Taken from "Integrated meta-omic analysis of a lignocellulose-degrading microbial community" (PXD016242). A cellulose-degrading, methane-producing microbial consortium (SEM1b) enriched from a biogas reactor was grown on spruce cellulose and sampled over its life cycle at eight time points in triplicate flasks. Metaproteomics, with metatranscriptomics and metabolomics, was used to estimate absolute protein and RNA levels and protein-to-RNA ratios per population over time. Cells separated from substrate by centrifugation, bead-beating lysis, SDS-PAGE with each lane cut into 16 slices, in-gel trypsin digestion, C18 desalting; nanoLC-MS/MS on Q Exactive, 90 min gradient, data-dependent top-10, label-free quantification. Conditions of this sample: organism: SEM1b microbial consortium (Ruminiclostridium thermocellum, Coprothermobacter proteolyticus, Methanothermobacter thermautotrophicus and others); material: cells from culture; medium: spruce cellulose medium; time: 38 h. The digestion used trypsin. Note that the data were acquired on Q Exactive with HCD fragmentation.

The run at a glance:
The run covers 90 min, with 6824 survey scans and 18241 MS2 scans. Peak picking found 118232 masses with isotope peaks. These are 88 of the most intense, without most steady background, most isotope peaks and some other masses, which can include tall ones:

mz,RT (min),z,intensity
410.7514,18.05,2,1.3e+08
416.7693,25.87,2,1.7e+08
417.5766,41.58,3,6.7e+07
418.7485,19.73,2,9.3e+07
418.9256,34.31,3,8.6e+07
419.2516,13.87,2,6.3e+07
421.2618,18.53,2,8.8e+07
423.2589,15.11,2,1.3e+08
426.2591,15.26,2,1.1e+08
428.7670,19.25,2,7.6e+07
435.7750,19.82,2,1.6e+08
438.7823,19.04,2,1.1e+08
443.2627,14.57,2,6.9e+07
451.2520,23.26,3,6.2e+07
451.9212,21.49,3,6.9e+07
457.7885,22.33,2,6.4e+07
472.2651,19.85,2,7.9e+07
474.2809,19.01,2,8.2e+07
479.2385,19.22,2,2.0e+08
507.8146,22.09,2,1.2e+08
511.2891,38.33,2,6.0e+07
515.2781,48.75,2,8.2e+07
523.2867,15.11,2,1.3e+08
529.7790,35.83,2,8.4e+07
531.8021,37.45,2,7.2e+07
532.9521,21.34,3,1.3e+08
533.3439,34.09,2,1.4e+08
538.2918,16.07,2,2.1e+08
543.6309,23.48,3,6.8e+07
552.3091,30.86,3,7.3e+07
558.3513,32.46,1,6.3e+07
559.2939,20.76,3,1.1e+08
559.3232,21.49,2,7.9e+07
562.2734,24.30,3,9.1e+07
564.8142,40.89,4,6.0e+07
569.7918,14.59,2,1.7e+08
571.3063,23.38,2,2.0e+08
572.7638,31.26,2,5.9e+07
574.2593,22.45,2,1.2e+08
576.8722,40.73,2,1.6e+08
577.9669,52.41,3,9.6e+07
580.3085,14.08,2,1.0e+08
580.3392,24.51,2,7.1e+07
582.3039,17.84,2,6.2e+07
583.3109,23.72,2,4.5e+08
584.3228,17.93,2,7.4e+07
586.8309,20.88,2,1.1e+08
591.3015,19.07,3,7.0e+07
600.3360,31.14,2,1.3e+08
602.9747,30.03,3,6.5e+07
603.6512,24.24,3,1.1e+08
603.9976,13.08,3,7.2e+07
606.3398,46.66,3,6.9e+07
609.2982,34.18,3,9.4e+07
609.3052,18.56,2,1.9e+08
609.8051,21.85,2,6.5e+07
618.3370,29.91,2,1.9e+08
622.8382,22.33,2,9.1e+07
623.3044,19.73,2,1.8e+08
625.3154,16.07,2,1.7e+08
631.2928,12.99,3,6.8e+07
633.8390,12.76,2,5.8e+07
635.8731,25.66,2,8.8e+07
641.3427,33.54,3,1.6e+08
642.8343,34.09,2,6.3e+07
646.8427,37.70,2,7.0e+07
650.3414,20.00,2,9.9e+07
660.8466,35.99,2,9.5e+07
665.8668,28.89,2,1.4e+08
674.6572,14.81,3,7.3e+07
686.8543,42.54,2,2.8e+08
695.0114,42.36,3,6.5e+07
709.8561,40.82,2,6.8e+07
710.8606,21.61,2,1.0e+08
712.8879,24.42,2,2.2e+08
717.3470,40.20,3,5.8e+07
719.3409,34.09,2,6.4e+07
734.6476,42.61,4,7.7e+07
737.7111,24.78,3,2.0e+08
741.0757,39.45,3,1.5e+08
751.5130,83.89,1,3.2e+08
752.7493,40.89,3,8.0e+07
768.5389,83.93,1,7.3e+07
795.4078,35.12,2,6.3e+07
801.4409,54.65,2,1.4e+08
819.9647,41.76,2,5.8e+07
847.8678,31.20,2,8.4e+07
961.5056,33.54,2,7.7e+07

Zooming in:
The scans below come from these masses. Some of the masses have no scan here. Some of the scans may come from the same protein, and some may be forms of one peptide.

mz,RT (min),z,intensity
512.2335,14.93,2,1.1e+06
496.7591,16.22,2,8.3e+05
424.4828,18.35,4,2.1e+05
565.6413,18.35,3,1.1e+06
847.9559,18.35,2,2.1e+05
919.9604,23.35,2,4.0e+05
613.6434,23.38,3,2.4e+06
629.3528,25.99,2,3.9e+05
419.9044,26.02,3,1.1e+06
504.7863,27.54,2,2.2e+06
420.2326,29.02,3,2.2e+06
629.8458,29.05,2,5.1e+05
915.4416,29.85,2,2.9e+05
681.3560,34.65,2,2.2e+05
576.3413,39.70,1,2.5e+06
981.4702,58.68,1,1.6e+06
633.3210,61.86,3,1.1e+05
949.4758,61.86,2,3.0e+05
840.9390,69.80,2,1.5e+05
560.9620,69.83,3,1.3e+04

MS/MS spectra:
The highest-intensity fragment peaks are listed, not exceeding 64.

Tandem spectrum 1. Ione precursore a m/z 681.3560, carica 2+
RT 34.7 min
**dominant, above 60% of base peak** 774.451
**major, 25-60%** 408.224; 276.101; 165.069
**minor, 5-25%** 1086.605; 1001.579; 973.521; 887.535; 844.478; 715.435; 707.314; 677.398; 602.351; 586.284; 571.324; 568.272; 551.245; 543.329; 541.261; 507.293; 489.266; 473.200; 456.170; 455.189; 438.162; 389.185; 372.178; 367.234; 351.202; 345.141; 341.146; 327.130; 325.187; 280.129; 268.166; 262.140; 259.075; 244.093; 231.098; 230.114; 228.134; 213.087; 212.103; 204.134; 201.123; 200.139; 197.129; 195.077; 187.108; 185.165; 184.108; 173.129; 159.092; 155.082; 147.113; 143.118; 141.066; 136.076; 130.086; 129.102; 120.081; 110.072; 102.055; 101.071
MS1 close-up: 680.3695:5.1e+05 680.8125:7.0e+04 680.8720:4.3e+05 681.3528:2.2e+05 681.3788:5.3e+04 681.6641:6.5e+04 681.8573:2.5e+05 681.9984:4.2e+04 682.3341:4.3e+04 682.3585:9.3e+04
Fragment assignments:
mz,ion
147.113,y1 +K
262.140,y2 +D
489.266,y4 +NL
602.351,y5 +I
715.435,y6 +I
844.478,y7 +E
973.521,y8 +E
1086.605,y9 +L
276.101,b2 +M[Oxidation]Q
389.185,b3 +L
129.102,y1-H2O
130.086,y1-NH3
212.103,b2-CH4SO
259.075,b2-NH3
325.187,b3-CH4SO
372.178,int. LEE
101.071,imm Q
102.055,imm E
Assignment: M[Oxidation]QLEEIINLDK
ID confidence: 99%

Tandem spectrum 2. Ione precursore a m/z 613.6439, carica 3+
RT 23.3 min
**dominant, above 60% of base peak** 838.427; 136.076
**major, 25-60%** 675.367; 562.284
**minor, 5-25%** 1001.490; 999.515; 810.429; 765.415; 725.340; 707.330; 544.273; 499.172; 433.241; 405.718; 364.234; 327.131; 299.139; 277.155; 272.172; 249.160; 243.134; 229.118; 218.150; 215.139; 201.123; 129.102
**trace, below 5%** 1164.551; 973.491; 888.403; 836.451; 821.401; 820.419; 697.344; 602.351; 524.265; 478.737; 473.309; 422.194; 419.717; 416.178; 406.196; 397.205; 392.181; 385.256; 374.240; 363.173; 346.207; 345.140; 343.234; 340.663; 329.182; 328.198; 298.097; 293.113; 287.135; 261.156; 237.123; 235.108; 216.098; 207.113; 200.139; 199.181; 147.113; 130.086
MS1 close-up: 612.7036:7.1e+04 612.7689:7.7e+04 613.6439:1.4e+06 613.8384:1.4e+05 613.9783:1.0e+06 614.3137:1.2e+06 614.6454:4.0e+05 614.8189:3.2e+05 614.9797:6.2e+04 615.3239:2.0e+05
Fragment assignments:
mz,ion
147.113,y1 +K
218.150,y2 +A
346.207,y3 +Q
433.241,y4 +S
562.284,y5 +E
675.367,y6 +I
364.234,b3 +LIH
524.265,b4 +C[Carbamidomethyl]
725.340,b6 +SN
363.173,b6²⁺
838.427,b7 +L
419.717,b7²⁺
1001.490,b8 +Y
1164.551,b9 +Y
129.102,y1-H2O
130.086,y1-NH3
200.139,y2-H2O
201.123,y2-NH3
328.198,y3-H2O
329.182,y3-NH3
544.273,y5-H2O
707.330,b6-H2O
820.419,b7-H2O
821.401,b7-NH3
199.181,a2
697.344,a6
810.429,a7
973.491,a8
215.139,int. IE-CO
216.098,int. SQ
243.134,int. IE
249.160,int. LY-CO
277.155,int. LY
287.135,int. SQA
298.097,int. HC[Carbamidomethyl]
327.131,int. ESQ-H2O
345.140,int. ESQ
406.196,int. YIE
416.178,int. ESQA
499.172,int. HC[Carbamidomethyl]SN
136.076,imm Y
Assignment: LIHC[Carbamidomethyl]SNLYYIESQAK
ID confidence: 99%

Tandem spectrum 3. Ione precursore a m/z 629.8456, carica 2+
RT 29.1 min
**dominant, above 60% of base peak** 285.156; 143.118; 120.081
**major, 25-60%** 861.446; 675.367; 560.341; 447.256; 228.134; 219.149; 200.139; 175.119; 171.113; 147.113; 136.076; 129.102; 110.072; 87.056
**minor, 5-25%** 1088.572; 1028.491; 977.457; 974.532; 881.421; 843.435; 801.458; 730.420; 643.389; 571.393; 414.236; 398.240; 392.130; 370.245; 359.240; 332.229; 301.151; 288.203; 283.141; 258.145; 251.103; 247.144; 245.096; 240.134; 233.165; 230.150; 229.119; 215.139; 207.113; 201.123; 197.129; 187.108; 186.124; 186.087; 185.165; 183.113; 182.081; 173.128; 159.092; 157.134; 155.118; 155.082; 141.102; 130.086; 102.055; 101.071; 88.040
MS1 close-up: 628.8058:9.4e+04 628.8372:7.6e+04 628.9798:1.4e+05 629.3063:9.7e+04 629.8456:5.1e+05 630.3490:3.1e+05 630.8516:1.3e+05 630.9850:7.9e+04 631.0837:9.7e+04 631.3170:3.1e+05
Fragment assignments:
mz,ion
147.113,y1 +K
332.229,y3 +GK
447.256,y4 +N[Deamidated]
560.341,y5 +I
675.367,y6 +D
861.446,y7 +W
974.532,y8 +L
1088.572,y9 +N
171.113,b2 +GI
285.156,b3 +N
398.240,b4 +L
129.102,y1-H2O
130.086,y1-NH3
843.435,y7-H2O
143.118,a2
370.245,a4
301.151,int. N[Deamidated]GK
414.236,int. IN[Deamidated]GK
87.056,imm N
88.040,imm D
159.092,imm W
Assignment: GINLWDIN[Deamidated]GKK
ID confidence: 99%

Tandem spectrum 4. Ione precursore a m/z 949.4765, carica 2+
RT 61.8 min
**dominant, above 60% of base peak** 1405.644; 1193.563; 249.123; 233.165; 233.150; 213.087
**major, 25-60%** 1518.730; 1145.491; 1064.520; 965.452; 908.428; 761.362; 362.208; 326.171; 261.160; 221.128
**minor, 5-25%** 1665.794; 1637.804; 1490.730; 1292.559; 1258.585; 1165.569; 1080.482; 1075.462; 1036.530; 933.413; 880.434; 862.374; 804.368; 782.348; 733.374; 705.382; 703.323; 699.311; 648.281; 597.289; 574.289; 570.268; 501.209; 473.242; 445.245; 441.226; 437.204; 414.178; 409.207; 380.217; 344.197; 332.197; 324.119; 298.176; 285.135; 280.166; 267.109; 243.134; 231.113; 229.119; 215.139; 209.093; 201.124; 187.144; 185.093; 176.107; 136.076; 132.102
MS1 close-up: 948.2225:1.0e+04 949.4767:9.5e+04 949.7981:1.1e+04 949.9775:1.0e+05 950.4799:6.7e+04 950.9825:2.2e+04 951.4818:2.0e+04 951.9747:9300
Fragment assignments:
mz,ion
132.102,y1 +L
233.150,y2 +T
380.217,y3 +F
705.382,y6 +PDI
261.160,b2 +LF
332.197,b3 +A
761.362,b6 +YEH
908.428,b7 +F
965.452,b8 +G
1064.520,b9 +V
1193.563,b10 +E
597.289,b10²⁺
1405.644,b12 +PD
703.323,b12²⁺
1518.730,b13 +I
1665.794,b14 +F
215.139,y2-H2O
362.208,y3-H2O
233.165,a2
880.434,a7
1036.530,a9
1165.569,a10
1490.730,a13
1637.804,a14
185.093,int. PD-CO
201.124,int. VE-CO
213.087,int. PD
221.128,int. FT-CO
229.119,int. VE
231.113,int. FT-H2O
249.123,int. FT
267.109,int. EH
285.135,int. HF
326.171,int. VEP
414.178,int. EHF
441.226,int. HFGV
473.242,int. PDIF
501.209,int. AYEH
574.289,int. PDIFT
136.076,imm Y
Assignment: LFAYEHFGVEPDIFTL
ID confidence: 99%

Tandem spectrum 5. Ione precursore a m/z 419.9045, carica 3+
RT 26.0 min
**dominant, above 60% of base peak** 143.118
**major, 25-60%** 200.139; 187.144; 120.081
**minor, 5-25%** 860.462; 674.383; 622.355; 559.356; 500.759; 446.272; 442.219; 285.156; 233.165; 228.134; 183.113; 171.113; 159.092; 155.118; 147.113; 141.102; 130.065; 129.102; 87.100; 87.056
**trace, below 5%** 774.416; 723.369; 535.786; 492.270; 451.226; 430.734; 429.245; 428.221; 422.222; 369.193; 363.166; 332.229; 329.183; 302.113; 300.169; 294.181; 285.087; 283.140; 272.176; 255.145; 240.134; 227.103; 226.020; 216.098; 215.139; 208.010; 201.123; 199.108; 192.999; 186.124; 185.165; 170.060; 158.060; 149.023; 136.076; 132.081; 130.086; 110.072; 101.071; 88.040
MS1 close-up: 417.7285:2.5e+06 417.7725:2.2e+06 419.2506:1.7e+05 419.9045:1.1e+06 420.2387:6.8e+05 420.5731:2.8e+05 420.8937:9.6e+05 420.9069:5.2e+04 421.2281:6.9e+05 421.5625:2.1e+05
Compared with scan 3, this peptide measures about 0.98 Da lighter. Shared peaks include scan 3's b2, b3, y1 and y3. Shifted by that mass: that scan's y4 to 446.272, y5 to 559.356, y6 to 674.383, y7 to 860.462.
Fragment assignments:
mz,ion
147.113,y1 +K
332.229,y3 +GK
446.272,y4 +N
559.356,y5 +I
674.383,y6 +D
860.462,y7 +W
430.734,y7²⁺
171.113,b2 +GI
285.156,b3 +N
129.102,y1-H2O
130.086,y1-NH3
429.245,y4-NH3
329.183,y6-NH3²⁺
422.222,y7-NH3²⁺
535.786,y9-NH3²⁺
143.118,a2
186.124,int. GK
200.139,int. IN-CO
228.134,int. IN
272.176,int. LW-CO
300.169,int. LW
302.113,int. WD
87.056,imm N
88.040,imm D
159.092,imm W
Assignment: GINLWDINGKK
ID confidence: 99%

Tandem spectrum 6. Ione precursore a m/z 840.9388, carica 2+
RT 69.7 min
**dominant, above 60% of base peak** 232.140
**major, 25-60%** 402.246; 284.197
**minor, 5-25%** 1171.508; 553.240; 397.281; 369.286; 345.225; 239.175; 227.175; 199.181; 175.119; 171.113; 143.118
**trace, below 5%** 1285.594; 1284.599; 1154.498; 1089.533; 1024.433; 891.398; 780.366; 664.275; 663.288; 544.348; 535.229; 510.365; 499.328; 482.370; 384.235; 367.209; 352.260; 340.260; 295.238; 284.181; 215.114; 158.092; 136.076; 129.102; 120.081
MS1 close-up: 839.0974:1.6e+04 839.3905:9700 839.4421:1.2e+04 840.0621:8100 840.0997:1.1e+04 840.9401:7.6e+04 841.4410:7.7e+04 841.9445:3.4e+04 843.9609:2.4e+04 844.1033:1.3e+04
Fragment assignments:
mz,ion
175.119,y1 +R
232.140,y2 +G
345.225,y3 +L
402.246,y4 +G
553.240,y5 +C[Trioxidation]
780.366,y7 +VQ
1024.433,y9 +DE
1171.508,y10 +F
1284.599,y11 +I
171.113,b2 +GI
284.197,b3 +L
397.281,b4 +L
510.365,b5 +I
158.092,y1-NH3
215.114,y2-NH3
384.235,y4-H2O
664.275,y6-NH3
891.398,y8-H2O
143.118,a2
369.286,a4
482.370,a5
199.181,int. IL-CO
227.175,int. IL
340.260,int. ILL
120.081,imm F
Assignment: GILLIFDEVQC[Trioxidation]GLGR
ID confidence: 90%

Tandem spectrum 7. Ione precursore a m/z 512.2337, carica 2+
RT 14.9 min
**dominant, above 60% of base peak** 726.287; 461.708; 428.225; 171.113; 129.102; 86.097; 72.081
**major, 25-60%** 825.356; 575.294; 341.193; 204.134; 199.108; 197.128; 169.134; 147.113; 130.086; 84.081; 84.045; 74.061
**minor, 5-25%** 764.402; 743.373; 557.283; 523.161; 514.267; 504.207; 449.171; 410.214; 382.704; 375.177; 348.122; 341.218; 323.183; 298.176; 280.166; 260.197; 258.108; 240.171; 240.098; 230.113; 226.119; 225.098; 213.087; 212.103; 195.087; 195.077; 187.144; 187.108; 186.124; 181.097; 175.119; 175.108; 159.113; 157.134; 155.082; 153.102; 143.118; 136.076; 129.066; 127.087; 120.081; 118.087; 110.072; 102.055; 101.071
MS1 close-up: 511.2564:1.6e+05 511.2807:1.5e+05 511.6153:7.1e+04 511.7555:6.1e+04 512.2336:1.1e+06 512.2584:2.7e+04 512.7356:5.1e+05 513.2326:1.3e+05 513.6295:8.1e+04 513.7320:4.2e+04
Fragment assignments:
mz,ion
147.113,y1 +K
204.134,y2 +G
341.193,y3 +H
428.225,y4 +S
575.294,y5 +F
726.287,y6 +C[Trioxidation]
825.356,y7 +V
461.708,y8²⁺ +P
199.108,b2 +TP
298.176,b3 +V
449.171,b4 +C[Trioxidation]
129.102,y1-H2O
130.086,y1-NH3
186.124,y2-H2O
187.108,y2-NH3
323.183,y3-H2O
410.214,y4-H2O
557.283,y5-H2O
181.097,b2-H2O
280.166,b3-H2O
74.061,a1
171.113,a2
169.134,int. PV-CO
195.087,int. HG
197.128,int. PV
225.098,int. SH
348.122,int. PVC[Trioxidation]
523.161,int. C[Trioxidation]FSH
72.081,imm V
84.081,imm K-NH3
110.072,imm H
120.081,imm F
Assignment: TPVC[Trioxidation]FSHGK
ID confidence: 90%

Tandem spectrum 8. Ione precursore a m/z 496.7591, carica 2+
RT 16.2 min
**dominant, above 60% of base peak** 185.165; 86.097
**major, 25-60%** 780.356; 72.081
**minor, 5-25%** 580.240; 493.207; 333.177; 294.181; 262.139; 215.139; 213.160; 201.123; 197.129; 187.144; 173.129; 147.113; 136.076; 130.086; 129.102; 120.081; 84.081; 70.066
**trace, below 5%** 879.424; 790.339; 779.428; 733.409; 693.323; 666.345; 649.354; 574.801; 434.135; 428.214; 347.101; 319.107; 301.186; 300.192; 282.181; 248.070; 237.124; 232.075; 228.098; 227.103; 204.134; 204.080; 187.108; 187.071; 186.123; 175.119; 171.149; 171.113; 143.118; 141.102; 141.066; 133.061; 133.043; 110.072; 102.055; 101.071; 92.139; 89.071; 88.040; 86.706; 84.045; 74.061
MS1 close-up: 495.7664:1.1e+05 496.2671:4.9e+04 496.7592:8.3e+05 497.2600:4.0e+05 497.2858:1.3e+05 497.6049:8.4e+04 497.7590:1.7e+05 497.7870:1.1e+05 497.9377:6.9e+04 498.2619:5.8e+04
Fragment assignments:
mz,ion
147.113,y1 +K
262.139,y2 +D
333.177,y3 +A
493.207,y4 +C[Carbamidomethyl]
580.240,y5 +S
693.323,y6 +I
780.356,y7 +S
879.424,y8 +V
213.160,b2 +LV
300.192,b3 +S
129.102,y1-H2O
130.086,y1-NH3
282.181,b3-H2O
185.165,a2
173.129,int. SI-CO
187.071,int. AD
187.108,int. VS
201.123,int. SI
204.080,int. C[Carbamidomethyl]A-CO
232.075,int. C[Carbamidomethyl]A
248.070,int. SC[Carbamidomethyl]
319.107,int. SC[Carbamidomethyl]A
347.101,int. C[Carbamidomethyl]AD
434.135,int. SC[Carbamidomethyl]AD
72.081,imm V
84.081,imm K-NH3
86.097,imm L/I
88.040,imm D
133.043,imm C(cam)
Assignment: LVSISC[Carbamidomethyl]ADK
ID confidence: 99%

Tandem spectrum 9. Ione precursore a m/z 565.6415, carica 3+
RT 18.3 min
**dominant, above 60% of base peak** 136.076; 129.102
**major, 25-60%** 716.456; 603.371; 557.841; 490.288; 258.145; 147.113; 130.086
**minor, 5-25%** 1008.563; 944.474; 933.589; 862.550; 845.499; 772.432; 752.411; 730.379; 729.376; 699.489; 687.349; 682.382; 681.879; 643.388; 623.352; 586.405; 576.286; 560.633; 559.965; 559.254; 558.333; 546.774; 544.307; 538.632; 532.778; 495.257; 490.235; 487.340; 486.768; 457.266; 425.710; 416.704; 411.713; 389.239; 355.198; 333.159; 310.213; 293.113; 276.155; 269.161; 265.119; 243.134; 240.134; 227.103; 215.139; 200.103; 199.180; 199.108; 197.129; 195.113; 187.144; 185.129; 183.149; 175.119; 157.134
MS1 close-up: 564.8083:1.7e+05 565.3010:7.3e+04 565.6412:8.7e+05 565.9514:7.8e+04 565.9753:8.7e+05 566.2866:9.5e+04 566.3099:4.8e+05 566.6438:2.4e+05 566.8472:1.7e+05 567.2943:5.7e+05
Fragment assignments:
mz,ion
147.113,y1 +K
276.155,y2 +E
389.239,y3 +L
490.288,y4 +T
603.371,y5 +I
716.456,y6 +I
845.499,y7 +E
1008.563,y8 +Y
681.879,y11²⁺ +PEK
333.159,b3 +KGM[Oxidation]
559.254,b5 +PE
687.349,b6 +K
425.710,b7²⁺ +Y
490.235,b8²⁺ +E
546.774,b9²⁺ +I
129.102,y1-H2O
130.086,y1-NH3
258.145,y2-H2O
269.161,b3-CH4SO
495.257,b5-CH4SO
623.352,b6-CH4SO
416.704,b7-H2O²⁺
544.307,precursor-CH4SO³⁺
559.965,precursor-NH3³⁺
187.144,int. IT-CO
197.129,int. IT-H2O
199.108,int. PE-CO
215.139,int. IT
227.103,int. PE
243.134,int. EI
265.119,int. YE-CO
293.113,int. YE
355.198,int. PEK
457.266,int. EIIT
136.076,imm Y
682.382,y11²⁺ iso1
Assignment: KGM[Oxidation]PEKYEIITLEK
ID confidence: 99%

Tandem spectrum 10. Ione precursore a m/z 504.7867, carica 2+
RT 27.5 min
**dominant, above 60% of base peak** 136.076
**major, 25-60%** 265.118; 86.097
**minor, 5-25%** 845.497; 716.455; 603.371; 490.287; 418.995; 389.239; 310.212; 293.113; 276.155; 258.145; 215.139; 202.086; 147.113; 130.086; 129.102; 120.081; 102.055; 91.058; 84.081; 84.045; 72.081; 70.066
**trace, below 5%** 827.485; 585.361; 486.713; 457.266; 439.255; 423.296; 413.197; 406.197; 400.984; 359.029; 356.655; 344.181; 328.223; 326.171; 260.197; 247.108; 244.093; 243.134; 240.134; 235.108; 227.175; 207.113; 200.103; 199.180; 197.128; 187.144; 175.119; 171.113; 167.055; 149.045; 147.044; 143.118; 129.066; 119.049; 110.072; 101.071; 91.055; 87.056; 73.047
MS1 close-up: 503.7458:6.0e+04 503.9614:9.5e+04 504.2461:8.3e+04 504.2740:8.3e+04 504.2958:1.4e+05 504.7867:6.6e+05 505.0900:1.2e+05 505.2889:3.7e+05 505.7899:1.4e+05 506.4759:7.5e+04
Compared with scan 9, the neutral mass is about 686.34 Da lighter. Shared peaks include that scan's y1, y2, y3, y4, y5, y6 and y7.
Fragment assignments:
mz,ion
147.113,y1 +K
276.155,y2 +E
389.239,y3 +L
490.287,y4 +T
603.371,y5 +I
716.455,y6 +I
845.497,y7 +E
293.113,b2 +YE
406.197,b3 +I
129.102,y1-H2O
130.086,y1-NH3
258.145,y2-H2O
585.361,y5-H2O
827.485,y7-H2O
265.118,a2
187.144,int. IT-CO
197.128,int. IT-H2O
199.180,int. II-CO
215.139,int. IT
227.175,int. II
243.134,int. EI
310.212,int. IIT-H2O
326.171,int. TLE-H2O
328.223,int. IIT
344.181,int. TLE
457.266,int. EIIT
84.045,imm E-H2O
84.081,imm K-NH3
86.097,imm L/I
102.055,imm E
136.076,imm Y
Assignment: YEIITLEK
ID confidence: 99%

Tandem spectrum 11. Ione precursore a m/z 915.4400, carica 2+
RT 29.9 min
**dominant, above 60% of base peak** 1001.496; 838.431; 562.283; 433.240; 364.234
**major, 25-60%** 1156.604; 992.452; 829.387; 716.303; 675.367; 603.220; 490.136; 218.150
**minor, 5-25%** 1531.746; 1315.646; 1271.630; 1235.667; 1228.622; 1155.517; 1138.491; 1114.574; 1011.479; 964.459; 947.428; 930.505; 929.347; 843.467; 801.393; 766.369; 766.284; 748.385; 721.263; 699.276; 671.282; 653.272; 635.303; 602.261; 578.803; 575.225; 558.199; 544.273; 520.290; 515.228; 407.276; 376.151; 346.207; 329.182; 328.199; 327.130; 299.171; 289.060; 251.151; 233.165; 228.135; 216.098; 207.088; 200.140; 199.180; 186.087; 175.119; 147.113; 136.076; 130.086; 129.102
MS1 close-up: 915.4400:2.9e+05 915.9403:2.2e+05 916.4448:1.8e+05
Compared with scan 2, the neutral mass is about 9.04 Da lighter. Shared peaks include that scan's b3, y1, y2, y3, y4, y5 and y6. Shifted by that mass: that scan's b4 to 515.228, b6 to 716.303, b7 to 829.387, b8 to 992.452, b9 to 1155.517.
Fragment assignments:
mz,ion
147.113,y1 +K
218.150,y2 +A
346.207,y3 +Q
433.240,y4 +S
562.283,y5 +E
675.367,y6 +I
838.431,y7 +Y
1001.496,y8 +Y
1114.574,y9 +L
1228.622,y10 +N
1315.646,y11 +S
364.234,b3 +LIH
515.228,b4 +C[Trioxidation]
602.261,b5 +S
716.303,b6 +N
829.387,b7 +L
992.452,b8 +Y
1155.517,b9 +Y
129.102,y1-H2O
130.086,y1-NH3
200.140,y2-H2O
328.199,y3-H2O
329.182,y3-NH3
544.273,y5-H2O
699.276,b6-NH3
1138.491,b9-NH3
199.180,a2
801.393,a7
964.459,a8
216.098,int. SQ
228.135,int. NL
251.151,int. IH
289.060,int. HC[Trioxidation]
490.136,int. HC[Trioxidation]SN
136.076,imm Y
Assignment: LIHC[Trioxidation]SNLYYIESQAK
ID confidence: 90%

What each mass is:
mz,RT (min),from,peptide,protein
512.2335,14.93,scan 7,TPVC[Trioxidation]FSHGK,argD
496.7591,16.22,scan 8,LVSISC[Carbamidomethyl]ADK,argD
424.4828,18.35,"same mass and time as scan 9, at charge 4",KGM[Oxidation]PEKYEIITLEK,argD
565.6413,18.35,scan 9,KGM[Oxidation]PEKYEIITLEK,argD
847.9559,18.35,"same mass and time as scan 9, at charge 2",KGM[Oxidation]PEKYEIITLEK,argD
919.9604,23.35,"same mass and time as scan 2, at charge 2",LIHC[Carbamidomethyl]SNLYYIESQAK,argD
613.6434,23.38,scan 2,LIHC[Carbamidomethyl]SNLYYIESQAK,argD
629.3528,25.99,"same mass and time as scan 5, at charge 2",GINLWDINGKK,argD
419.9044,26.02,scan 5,GINLWDINGKK,argD
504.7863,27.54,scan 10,YEIITLEK,argD
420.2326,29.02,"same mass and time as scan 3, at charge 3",GINLWDIN[Deamidated]GKK,argD
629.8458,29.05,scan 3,GINLWDIN[Deamidated]GKK,argD
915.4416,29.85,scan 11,LIHC[Trioxidation]SNLYYIESQAK,argD
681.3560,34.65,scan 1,M[Oxidation]QLEEIINLDK,argD
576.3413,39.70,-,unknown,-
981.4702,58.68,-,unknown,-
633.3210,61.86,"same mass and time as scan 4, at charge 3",LFAYEHFGVEPDIFTL,argD
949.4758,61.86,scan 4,LFAYEHFGVEPDIFTL,argD
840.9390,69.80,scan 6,GILLIFDEVQC[Trioxidation]GLGR,argD
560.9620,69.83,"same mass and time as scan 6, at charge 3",GILLIFDEVQC[Trioxidation]GLGR,argD

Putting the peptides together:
- Scans 1, 2, 3, 4, 5, 6, 7, 8, 9, 10 and 11: 9 peptides of Acetylornithine aminotransferase (argD, A3DGK8, Acetivibrio thermocellus). These scans cover residues 1-11, 22-41, 72-86, 91-99, 124-137, 218-232 and 236-251 of its 400 residues.